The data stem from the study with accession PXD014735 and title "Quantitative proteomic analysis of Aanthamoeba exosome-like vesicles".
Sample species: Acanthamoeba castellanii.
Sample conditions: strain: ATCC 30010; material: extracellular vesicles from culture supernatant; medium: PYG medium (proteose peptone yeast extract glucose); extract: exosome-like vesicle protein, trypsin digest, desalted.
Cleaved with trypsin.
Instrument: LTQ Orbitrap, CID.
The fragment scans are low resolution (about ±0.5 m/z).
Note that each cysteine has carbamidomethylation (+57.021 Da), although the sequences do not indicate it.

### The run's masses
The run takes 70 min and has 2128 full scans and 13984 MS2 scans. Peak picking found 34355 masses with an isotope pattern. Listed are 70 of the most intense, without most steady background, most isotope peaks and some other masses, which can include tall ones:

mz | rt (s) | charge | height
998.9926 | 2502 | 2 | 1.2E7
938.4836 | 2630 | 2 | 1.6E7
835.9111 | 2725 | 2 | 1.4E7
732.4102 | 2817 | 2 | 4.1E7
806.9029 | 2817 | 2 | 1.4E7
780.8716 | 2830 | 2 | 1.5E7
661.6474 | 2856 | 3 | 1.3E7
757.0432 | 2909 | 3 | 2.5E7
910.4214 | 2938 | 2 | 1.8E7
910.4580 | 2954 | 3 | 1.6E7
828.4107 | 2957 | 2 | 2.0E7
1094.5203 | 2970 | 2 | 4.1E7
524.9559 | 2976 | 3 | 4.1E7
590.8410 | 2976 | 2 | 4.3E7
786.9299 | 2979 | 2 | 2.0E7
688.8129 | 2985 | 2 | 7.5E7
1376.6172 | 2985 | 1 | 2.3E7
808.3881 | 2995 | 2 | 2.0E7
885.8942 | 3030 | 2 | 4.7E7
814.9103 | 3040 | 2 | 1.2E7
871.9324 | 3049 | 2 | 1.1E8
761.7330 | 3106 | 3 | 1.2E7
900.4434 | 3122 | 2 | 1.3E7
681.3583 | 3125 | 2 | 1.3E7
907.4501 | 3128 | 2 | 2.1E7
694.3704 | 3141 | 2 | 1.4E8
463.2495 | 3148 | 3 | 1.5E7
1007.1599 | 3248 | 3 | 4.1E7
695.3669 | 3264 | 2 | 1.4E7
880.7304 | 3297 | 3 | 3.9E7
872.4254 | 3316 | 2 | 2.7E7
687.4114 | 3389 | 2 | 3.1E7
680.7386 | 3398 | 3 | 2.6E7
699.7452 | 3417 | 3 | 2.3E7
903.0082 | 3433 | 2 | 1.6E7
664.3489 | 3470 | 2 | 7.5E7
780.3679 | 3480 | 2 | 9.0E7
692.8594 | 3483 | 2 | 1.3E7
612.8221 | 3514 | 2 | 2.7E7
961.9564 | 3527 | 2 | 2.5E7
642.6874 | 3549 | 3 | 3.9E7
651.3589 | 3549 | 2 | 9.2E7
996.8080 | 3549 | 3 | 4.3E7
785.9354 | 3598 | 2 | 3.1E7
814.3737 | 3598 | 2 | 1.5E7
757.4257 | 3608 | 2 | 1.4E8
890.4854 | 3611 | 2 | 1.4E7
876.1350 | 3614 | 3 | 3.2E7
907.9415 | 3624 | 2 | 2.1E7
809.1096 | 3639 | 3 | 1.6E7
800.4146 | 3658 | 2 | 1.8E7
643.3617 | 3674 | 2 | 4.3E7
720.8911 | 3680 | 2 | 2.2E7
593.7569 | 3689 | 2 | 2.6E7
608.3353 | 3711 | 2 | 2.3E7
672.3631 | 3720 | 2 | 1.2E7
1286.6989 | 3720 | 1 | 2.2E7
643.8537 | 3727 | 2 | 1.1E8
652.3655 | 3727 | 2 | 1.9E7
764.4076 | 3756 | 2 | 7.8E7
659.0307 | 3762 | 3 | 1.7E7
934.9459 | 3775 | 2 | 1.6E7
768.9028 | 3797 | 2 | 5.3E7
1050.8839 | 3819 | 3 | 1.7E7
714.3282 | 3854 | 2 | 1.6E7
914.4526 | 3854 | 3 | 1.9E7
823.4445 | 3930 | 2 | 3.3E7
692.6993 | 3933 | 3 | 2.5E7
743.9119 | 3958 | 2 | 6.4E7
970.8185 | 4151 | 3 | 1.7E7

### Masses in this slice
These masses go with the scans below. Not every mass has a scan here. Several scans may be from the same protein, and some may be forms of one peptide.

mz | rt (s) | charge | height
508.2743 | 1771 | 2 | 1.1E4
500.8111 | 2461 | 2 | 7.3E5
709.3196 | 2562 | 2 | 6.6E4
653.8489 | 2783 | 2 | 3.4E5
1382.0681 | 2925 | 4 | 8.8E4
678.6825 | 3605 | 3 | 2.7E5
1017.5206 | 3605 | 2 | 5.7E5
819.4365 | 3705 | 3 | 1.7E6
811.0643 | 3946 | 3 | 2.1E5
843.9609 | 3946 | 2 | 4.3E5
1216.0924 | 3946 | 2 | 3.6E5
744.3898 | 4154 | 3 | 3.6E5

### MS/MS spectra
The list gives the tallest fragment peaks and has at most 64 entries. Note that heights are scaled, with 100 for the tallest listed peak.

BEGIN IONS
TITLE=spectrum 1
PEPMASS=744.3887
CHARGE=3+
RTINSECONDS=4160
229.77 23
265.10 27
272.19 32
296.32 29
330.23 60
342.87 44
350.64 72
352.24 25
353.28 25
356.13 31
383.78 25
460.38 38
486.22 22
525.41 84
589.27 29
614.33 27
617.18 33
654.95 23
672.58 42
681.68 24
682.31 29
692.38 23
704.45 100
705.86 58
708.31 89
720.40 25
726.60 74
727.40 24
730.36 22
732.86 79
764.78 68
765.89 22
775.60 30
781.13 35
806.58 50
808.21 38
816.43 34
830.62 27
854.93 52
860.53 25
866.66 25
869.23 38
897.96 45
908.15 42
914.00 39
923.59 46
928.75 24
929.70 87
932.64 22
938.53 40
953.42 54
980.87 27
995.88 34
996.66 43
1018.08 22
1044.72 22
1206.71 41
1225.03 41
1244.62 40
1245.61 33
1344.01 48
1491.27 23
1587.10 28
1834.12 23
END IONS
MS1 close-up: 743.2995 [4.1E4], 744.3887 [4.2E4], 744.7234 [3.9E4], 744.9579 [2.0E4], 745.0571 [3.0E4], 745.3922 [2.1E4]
Likeliest peptide: NAGIFVSEILAEVIASETDPR
Confidence: highly likely, 90%
Interpreted peaks:
* 272.19 = y2
* 356.13 = b4
* 486.22 = b5-NH3
* 617.18 = y5
* 672.58 = b13 2+
* 704.45 = y6
* 764.78 = b15 2+
* 775.60 = y7
* 808.21 = b16 2+
* 938.53 = y17 2+
* 980.87 = b19 2+
* 1044.72 = b10
* 1244.62 = b12
* 1245.61 = b12 isotope
* 1344.01 = b13

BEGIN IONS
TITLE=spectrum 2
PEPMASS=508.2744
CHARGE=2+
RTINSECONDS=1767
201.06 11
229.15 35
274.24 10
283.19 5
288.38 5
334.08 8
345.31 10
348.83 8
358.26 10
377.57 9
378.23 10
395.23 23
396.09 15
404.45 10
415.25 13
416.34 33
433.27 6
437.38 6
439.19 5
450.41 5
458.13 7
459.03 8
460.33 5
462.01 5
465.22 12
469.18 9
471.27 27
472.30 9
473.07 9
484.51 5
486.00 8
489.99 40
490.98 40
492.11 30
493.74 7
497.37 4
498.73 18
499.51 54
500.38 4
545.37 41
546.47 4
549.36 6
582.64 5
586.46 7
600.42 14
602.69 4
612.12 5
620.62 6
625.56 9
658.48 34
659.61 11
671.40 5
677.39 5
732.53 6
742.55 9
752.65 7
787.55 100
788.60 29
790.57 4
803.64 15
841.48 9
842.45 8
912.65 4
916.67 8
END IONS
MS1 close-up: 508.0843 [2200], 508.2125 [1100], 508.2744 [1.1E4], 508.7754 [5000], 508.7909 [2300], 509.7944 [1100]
Likeliest peptide: VEELEAAVR
Confidence: almost certain, 99%
Interpreted peaks:
* 201.06 = a2
* 229.15 = b2
* 274.24 = y2
* 345.31 = y3
* 358.26 = b3
* 416.34 = y4
* 459.03 = y8 2+
* 471.27 = b4
* 472.30 = b4 isotope
* 499.51 = precursor-H2O 2+
* 545.37 = y5
* 546.47 = y5 isotope
* 600.42 = b5
* 658.48 = y6
* 659.61 = y6 isotope
* 671.40 = b6
* 742.55 = b7
* 787.55 = y7
* 788.60 = y7 isotope
* 841.48 = b8
* 916.67 = y8

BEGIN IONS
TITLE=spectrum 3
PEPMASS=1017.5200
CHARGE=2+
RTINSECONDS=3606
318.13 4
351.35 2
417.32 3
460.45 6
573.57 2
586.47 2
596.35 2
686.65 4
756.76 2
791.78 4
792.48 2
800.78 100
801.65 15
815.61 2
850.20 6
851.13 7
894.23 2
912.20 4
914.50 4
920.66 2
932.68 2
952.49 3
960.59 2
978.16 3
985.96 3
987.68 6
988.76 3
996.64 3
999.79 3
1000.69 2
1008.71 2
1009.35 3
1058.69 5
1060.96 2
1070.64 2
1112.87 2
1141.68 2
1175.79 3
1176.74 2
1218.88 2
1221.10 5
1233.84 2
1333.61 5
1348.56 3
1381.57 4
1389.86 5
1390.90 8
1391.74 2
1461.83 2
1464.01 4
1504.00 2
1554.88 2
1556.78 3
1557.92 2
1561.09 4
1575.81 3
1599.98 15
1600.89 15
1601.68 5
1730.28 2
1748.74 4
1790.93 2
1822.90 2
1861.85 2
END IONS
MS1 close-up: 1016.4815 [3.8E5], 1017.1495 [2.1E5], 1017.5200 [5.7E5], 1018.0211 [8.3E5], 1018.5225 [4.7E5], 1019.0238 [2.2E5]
Likeliest peptide: TFSVPLGNCAADDLITAIR
Confidence: almost certain, 99%
Interpreted peaks:
* 417.32 = b4-H2O
* 460.45 = y4
* 573.57 = y5
* 686.65 = y6
* 800.78 = y15 2+
* 801.65 = y7
* 850.20 = y16 2+
* 987.68 = y9
* 988.76 = y9 isotope
* 1058.69 = y10
* 1218.88 = y11
* 1233.84 = b12
* 1389.86 = y13
* 1461.83 = b14
* 1599.98 = y15
* 1600.89 = y15 isotope

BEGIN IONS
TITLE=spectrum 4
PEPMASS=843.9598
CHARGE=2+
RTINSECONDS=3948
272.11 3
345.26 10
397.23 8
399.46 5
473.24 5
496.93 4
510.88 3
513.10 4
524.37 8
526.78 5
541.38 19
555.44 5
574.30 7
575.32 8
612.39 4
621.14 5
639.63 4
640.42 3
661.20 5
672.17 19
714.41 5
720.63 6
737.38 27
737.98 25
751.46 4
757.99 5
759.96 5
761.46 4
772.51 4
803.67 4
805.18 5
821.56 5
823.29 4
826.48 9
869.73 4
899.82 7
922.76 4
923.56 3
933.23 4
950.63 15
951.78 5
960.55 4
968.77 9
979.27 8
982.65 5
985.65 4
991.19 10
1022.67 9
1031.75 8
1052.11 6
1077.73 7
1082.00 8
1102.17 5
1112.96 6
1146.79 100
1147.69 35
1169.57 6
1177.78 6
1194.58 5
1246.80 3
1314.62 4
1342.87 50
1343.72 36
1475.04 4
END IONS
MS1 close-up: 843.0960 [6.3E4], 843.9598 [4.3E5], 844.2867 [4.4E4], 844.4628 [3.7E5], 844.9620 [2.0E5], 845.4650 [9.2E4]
Likeliest peptide: VNMPVPVFDISDLLK
Confidence: more likely than not, 80%
Not ruled out: other [less likely, 20%]
Interpreted peaks:
* 345.26 = b3
* 524.37 = b5-NH3
* 541.38 = b5
* 575.32 = y5
* 672.17 = y12 2+
* 737.38 = b7 or y13 2+
* 803.67 = y7
* 950.63 = y8
* 951.78 = y8 isotope
* 982.65 = b9-NH3
* 1031.75 = y9-H2O
* 1146.79 = y10
* 1147.69 = y10 isotope
* 1314.62 = b12
* 1342.87 = y12
* 1343.72 = y12 isotope

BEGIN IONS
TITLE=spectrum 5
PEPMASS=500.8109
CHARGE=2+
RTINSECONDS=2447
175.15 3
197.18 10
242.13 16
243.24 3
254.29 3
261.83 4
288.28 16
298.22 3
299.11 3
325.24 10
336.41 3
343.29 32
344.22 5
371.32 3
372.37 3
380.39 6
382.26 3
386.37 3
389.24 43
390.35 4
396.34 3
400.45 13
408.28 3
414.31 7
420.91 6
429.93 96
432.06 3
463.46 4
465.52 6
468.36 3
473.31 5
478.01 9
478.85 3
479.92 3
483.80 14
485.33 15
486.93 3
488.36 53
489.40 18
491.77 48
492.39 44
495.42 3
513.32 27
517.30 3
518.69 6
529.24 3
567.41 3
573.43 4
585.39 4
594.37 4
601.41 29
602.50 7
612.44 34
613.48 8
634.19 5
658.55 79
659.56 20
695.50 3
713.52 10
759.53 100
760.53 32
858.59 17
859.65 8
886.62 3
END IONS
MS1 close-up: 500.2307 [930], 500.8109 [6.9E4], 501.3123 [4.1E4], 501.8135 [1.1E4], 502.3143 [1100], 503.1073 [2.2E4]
Likeliest peptide: AAVTGLVTLR
Confidence: almost certain, 99%
Interpreted peaks:
* 175.15 = y1
* 242.13 = b3
* 288.28 = y2
* 325.24 = b4-H2O
* 343.29 = b4
* 382.26 = b5-H2O
* 389.24 = y3
* 390.35 = y3 isotope
* 429.93 = y8 2+
* 485.33 = a6
* 488.36 = y4
* 489.40 = y4 isotope
* 491.77 = precursor-H2O 2+
* 495.42 = b6-H2O
* 513.32 = b6
* 594.37 = b7-H2O
* 601.41 = y5
* 602.50 = y5 isotope
* 612.44 = b7
* 613.48 = b7 isotope
* 658.55 = y6
* 659.56 = y6 isotope
* 695.50 = b8-H2O
* 713.52 = b8
* 759.53 = y7
* 760.53 = y7 isotope
* 858.59 = y8
* 859.65 = y8 isotope

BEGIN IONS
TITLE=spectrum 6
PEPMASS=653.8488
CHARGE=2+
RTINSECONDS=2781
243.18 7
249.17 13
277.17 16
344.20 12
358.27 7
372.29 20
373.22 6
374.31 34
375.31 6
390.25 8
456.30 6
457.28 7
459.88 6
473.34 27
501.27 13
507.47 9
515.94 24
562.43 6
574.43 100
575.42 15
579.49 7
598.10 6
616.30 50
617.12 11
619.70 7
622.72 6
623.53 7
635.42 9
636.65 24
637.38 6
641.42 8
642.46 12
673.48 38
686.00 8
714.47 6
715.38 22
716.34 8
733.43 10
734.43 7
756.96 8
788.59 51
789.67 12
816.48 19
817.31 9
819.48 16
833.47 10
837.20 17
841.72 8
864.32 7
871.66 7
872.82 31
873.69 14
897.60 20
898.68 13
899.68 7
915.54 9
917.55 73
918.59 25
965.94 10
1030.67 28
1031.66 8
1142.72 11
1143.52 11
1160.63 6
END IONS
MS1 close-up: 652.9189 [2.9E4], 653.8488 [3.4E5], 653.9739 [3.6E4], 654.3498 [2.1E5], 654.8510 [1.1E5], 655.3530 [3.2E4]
Likeliest peptide: EFIEDVTVNIK
Confidence: almost certain, 99%
Interpreted peaks:
* 243.18 = y2-NH3
* 249.17 = a2
* 277.17 = b2
* 372.29 = b3-H2O
* 374.31 = y3
* 375.31 = y3 isotope
* 390.25 = b3
* 456.30 = y4-NH3
* 473.34 = y4
* 501.27 = b4-H2O
* 515.94 = y9 2+
* 574.43 = y5
* 575.42 = y5 isotope
* 616.30 = b5-H2O
* 617.12 = b5-H2O isotope
* 673.48 = y6
* 715.38 = b6-H2O
* 716.34 = b6-H2O isotope
* 733.43 = b6
* 788.59 = y7
* 789.67 = y7 isotope
* 816.48 = b7-H2O
* 817.31 = b7-H2O isotope
* 915.54 = b8-H2O
* 917.55 = y8
* 918.59 = y8 isotope
* 1030.67 = y9
* 1031.66 = y9 isotope
* 1142.72 = b10-H2O
* 1143.52 = b10-NH3

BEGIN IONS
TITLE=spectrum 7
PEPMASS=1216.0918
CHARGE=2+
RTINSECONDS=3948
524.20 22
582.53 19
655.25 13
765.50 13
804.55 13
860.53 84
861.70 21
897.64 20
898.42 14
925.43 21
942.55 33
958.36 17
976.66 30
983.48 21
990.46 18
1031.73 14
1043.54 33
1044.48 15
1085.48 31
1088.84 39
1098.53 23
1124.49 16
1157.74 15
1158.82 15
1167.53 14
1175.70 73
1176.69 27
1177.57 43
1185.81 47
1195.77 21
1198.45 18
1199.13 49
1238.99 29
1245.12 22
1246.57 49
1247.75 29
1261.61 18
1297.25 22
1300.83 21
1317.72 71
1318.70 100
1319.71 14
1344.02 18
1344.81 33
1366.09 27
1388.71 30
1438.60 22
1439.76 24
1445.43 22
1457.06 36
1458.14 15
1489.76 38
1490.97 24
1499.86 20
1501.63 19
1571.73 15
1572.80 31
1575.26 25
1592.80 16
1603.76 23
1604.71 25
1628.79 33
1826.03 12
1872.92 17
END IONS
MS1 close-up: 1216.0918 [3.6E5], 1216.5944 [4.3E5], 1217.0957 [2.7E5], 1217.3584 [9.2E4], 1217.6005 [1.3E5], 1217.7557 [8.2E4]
Likeliest peptide: NEEDLDLLTAAASLDGPFPWTR
Confidence: almost certain, 99%
Interpreted peaks:
* 860.53 = y7
* 861.70 = y7 isotope
* 925.43 = b8-NH3
* 942.55 = b8
* 1043.54 = b9
* 1044.48 = b9 isotope
* 1088.84 = y9
* 1167.53 = b11-H2O
* 1175.70 = y10
* 1176.69 = y10 isotope
* 1185.81 = b11
* 1246.57 = y11
* 1247.75 = y11 isotope
* 1317.72 = y12
* 1388.71 = y13
* 1439.76 = b14-NH3
* 1489.76 = y14
* 1571.73 = b15
* 1628.79 = b16
* 1872.92 = b18

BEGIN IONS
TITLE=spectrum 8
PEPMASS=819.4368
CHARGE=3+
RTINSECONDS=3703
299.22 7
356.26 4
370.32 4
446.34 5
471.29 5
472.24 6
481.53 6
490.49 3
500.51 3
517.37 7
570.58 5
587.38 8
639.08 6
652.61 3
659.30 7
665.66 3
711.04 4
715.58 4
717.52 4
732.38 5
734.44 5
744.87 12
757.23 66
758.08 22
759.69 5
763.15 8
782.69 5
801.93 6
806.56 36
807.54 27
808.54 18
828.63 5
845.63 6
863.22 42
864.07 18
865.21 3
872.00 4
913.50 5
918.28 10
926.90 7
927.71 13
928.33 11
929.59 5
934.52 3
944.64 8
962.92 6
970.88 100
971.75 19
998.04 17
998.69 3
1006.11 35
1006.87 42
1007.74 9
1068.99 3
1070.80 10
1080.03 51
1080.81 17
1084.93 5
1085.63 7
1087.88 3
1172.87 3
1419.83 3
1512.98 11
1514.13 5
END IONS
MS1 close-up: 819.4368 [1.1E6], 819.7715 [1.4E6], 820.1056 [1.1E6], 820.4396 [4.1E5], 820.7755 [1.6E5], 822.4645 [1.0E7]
Likeliest peptide: LGQFASQLVPFLASTHDQLIDR
Confidence: highly likely, 90%
Interpreted peaks:
* 299.22 = b3
* 446.34 = b4
* 517.37 = b5
* 587.38 = b6-NH3
* 732.38 = b7
* 757.23 = y13 2+
* 806.56 = y14 2+
* 845.63 = b8
* 863.22 = y15 2+
* 918.28 = y16-H2O 2+
* 944.64 = b9
* 970.88 = y17 2+
* 1006.11 = y18 2+
* 1070.80 = y19-H2O 2+
* 1080.03 = y19 2+
* 1512.98 = y13
* 1514.13 = y13 isotope

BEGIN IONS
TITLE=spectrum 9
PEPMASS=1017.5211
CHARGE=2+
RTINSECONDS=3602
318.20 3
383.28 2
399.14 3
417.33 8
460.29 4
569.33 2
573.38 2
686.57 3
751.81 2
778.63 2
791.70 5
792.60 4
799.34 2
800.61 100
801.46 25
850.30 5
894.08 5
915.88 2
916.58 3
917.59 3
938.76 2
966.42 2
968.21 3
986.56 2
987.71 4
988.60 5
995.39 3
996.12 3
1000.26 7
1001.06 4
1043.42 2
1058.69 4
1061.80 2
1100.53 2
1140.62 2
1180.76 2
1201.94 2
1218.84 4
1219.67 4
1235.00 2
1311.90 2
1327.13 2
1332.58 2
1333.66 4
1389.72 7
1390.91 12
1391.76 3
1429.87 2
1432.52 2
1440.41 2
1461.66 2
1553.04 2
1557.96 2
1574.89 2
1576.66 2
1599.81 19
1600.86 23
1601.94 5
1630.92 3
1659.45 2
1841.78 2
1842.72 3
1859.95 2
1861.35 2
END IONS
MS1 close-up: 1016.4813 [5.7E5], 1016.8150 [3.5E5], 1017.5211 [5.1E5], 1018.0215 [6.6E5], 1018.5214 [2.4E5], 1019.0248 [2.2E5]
The same precursor as scan 3 and at about the same time. The peaks in common include that scan's y6, y9, y10, y11, y13, y15, y15 2+ and y16 2+.
Likeliest peptide: TFSVPLGNCAADDLITAIR
Confidence: almost certain, 99%
Interpreted peaks:
* 318.20 = b3-H2O
* 417.33 = b4-H2O
* 460.29 = y4
* 573.38 = y5
* 686.57 = y6
* 800.61 = y15 2+
* 850.30 = y16 2+
* 916.58 = y8
* 987.71 = y9
* 1058.69 = y10
* 1100.53 = b11-H2O
* 1218.84 = y11
* 1389.72 = y13
* 1461.66 = b14
* 1574.89 = b15
* 1599.81 = y15
* 1600.86 = y15 isotope
* 1859.95 = b18

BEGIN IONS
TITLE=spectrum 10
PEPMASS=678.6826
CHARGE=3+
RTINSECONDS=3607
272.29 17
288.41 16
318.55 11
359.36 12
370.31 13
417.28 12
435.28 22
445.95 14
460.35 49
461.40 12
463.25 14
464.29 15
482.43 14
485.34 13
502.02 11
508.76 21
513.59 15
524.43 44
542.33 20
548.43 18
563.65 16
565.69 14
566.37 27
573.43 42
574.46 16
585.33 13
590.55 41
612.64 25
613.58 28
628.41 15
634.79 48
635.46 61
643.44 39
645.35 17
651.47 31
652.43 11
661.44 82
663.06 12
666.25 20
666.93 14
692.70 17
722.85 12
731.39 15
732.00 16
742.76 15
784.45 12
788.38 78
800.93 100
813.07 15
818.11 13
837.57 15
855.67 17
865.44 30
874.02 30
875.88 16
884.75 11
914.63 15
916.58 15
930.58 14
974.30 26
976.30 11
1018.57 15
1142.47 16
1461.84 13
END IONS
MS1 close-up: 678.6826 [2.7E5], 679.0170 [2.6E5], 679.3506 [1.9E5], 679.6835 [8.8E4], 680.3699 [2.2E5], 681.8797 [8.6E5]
The same neutral mass as scan 3, at another charge and at about the same time. Recurring here: scan 3's b14, y4 and y5.
Likeliest peptide: TFSVPLGNCAADDLITAIR
Confidence: highly likely, 90%
Interpreted peaks:
* 288.41 = y2
* 359.36 = y3
* 417.28 = b4-H2O
* 435.28 = b4
* 460.35 = y4
* 461.40 = y4 isotope
* 524.43 = b10 2+
* 573.43 = y5
* 574.46 = y5 isotope
* 645.35 = b6
* 666.93 = y12 2+
* 731.39 = b14 2+
* 784.45 = y7-NH3
* 874.02 = b17 2+
* 916.58 = y8
* 930.58 = b18 2+
* 1461.84 = b14

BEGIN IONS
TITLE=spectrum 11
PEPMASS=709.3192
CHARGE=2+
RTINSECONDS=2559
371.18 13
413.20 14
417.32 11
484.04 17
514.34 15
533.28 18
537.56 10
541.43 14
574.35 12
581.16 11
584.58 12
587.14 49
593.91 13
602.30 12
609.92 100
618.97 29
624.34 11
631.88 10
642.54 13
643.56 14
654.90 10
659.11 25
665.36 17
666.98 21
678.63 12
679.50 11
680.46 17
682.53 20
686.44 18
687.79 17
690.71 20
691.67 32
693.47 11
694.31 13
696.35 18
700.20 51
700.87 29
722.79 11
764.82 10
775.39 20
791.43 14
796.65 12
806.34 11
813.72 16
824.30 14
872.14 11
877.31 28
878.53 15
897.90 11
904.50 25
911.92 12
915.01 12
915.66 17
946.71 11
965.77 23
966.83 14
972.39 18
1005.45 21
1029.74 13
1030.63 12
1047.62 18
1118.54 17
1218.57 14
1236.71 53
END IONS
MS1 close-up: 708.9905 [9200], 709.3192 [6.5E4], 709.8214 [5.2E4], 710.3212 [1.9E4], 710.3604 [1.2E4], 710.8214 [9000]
Likeliest peptide: EAVIGAYAECTAY
Confidence: almost certain, 99%
Interpreted peaks:
* 413.20 = b4
* 514.34 = y4
* 541.43 = b6
* 686.44 = b7-H2O
* 696.35 = y6-H2O
* 700.20 = precursor-H2O 2+
* 775.39 = b8
* 877.31 = y7
* 904.50 = b9
* 1005.45 = y9
* 1118.54 = y10
* 1218.57 = b12-H2O
* 1236.71 = b12

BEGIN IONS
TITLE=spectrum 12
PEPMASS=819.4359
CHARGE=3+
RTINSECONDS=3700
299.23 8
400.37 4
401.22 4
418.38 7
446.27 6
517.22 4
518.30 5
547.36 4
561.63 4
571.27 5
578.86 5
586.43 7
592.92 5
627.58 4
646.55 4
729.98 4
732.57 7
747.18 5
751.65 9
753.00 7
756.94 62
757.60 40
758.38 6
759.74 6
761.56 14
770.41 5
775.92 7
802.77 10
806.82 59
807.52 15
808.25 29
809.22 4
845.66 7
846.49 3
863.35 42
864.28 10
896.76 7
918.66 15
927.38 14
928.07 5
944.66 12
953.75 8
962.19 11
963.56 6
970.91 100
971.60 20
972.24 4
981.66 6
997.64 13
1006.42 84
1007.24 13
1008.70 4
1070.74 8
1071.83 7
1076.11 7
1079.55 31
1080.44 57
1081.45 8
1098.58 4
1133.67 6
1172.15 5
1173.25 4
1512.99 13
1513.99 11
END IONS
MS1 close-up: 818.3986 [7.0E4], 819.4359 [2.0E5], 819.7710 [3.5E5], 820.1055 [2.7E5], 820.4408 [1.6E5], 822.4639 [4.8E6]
Same precursor as scan 8 and at about the same time. Recurring here: scan 8's b9, y13, y13 2+, y14 2+, y15 2+, y17 2+, y18 2+ and y19 2+.
Likeliest peptide: LGQFASQLVPFLASTHDQLIDR
Confidence: almost certain, 99%
Interpreted peaks:
* 299.23 = b3
* 446.27 = b4
* 517.22 = b5
* 732.57 = b7
* 756.94 = y13 2+
* 806.82 = y14 2+
* 845.66 = b8
* 846.49 = b8 isotope
* 863.35 = y15 2+
* 896.76 = y7
* 927.38 = y16 2+
* 944.66 = b9
* 970.91 = y17 2+
* 997.64 = y8
* 1006.42 = y18 2+
* 1070.74 = y19-H2O 2+
* 1079.55 = y19 2+
* 1172.15 = y21 2+
* 1512.99 = y13
* 1513.99 = y13 isotope

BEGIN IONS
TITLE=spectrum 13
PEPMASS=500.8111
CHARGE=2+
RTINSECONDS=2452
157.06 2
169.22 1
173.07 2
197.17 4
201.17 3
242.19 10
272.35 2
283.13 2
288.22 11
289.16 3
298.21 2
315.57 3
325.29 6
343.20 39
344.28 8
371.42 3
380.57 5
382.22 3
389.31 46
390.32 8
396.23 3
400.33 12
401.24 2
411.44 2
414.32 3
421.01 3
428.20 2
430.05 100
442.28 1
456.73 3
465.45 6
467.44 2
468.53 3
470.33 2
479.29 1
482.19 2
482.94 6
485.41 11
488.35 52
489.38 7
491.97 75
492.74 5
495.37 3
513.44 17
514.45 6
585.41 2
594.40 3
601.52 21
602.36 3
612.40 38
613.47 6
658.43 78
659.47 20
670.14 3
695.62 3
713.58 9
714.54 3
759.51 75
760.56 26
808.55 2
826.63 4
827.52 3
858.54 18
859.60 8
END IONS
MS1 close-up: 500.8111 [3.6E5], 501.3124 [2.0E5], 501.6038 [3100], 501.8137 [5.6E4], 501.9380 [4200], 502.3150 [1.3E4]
The same precursor as scan 5 and at about the same time. Shared peaks include scan 5's y2, y3, y4, y5, y6, y7, y8 and y8 2+.
Likeliest peptide: AAVTGLVTLR
Confidence: almost certain, 99%
Interpreted peaks:
* 242.19 = b3
* 288.22 = y2
* 325.29 = b4-H2O
* 343.20 = b4
* 382.22 = b5-H2O
* 389.31 = y3
* 390.32 = y3 isotope
* 400.33 = b5
* 401.24 = b5 isotope
* 430.05 = y8 2+
* 465.45 = y9 2+
* 485.41 = a6
* 488.35 = y4
* 489.38 = y4 isotope
* 491.97 = precursor-H2O 2+
* 495.37 = b6-H2O
* 513.44 = b6
* 514.45 = b6 isotope
* 594.40 = b7-H2O
* 601.52 = y5
* 602.36 = y5 isotope
* 612.40 = b7
* 613.47 = b7 isotope
* 658.43 = y6
* 659.47 = y6 isotope
* 713.58 = b8
* 714.54 = b8 isotope
* 759.51 = y7
* 760.56 = y7 isotope
* 808.55 = b9-H2O
* 826.63 = b9
* 858.54 = y8
* 859.60 = y8 isotope

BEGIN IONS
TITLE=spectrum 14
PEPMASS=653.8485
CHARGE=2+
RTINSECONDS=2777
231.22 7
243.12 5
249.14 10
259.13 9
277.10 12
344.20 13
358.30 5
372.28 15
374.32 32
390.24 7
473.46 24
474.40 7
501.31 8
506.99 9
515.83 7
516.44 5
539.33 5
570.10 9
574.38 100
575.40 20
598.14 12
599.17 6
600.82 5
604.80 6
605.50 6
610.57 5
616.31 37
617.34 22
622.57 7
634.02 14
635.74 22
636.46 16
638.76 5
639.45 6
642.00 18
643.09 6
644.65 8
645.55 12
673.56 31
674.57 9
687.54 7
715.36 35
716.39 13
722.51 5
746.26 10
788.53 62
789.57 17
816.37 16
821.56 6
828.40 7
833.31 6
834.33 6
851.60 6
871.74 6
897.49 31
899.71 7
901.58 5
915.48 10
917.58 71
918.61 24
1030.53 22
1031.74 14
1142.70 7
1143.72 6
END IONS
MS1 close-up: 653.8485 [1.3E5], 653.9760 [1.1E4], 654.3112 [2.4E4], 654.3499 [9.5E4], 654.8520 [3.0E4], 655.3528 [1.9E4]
The same precursor as scan 6 and at about the same time. Recurring here: scan 6's b3, y3, y4, y5, y6, y7, y8 and y9 2+.
Likeliest peptide: EFIEDVTVNIK
Confidence: almost certain, 99%
Interpreted peaks:
* 249.14 = a2
* 259.13 = b2-H2O
* 277.10 = b2
* 372.28 = b3-H2O
* 374.32 = y3
* 390.24 = b3
* 473.46 = y4
* 474.40 = y4 isotope
* 501.31 = b4-H2O
* 506.99 = y9-H2O 2+
* 515.83 = y9 2+
* 574.38 = y5
* 575.40 = y5 isotope
* 616.31 = b5-H2O
* 673.56 = y6
* 674.57 = y6 isotope
* 715.36 = b6-H2O
* 716.39 = b6-H2O isotope
* 788.53 = y7
* 789.57 = y7 isotope
* 816.37 = b7-H2O
* 834.33 = b7
* 915.48 = b8-H2O
* 917.58 = y8
* 918.61 = y8 isotope
* 1030.53 = y9 or b9-NH3
* 1142.70 = b10-H2O

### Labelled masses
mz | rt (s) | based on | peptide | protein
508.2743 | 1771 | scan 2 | VEELEAAVR | Peptidase family m1 domain containing protein (L8GQB4)
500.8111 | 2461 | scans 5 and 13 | AAVTGLVTLR | Peptidase family m1 domain containing protein (L8GQB4)
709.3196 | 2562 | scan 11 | EAVIGAYAECTAY | Peptidase family m1 domain containing protein (L8GQB4)
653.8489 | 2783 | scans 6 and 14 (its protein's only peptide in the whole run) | EFIEDVTVNIK | Uncharacterized protein (L8HDU4) (rests on one peptide)
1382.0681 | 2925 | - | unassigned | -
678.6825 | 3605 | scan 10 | TFSVPLGNCAADDLITAIR | MyosinI binding protein, putative (L8GRB9)
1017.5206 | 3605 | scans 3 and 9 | TFSVPLGNCAADDLITAIR | MyosinI binding protein, putative (L8GRB9)
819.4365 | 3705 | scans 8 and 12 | LGQFASQLVPFLASTHDQLIDR | MyosinI binding protein, putative (L8GRB9)
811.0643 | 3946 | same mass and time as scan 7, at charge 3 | NEEDLDLLTAAASLDGPFPWTR | Peptidase family m1 domain containing protein (L8GQB4)
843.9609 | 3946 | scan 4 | VNMPVPVFDISDLLK (uncertain) | MyosinI binding protein, putative (L8GRB9), if the peptide is right
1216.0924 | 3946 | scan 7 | NEEDLDLLTAAASLDGPFPWTR | Peptidase family m1 domain containing protein (L8GQB4)
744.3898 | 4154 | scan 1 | NAGIFVSEILAEVIASETDPR | Peptidase family m1 domain containing protein (L8GQB4)

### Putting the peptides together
- Scans 1, 2, 5, 7, 11 and 13: 5 peptides of Peptidase family m1 domain containing protein (ACA1_217330, L8GQB4). These scans cover residues 593-613, 660-681, 715-727, 757-766 and 811-819 of its 1226 residues.
- Scans 3, 8, 9, 10 and 12: 2 peptides of MyosinI binding protein, putative (ACA1_218370, L8GRB9). These scans cover residues 90-108 and 726-747 of its 1085 residues. Scan 4 may belong here too.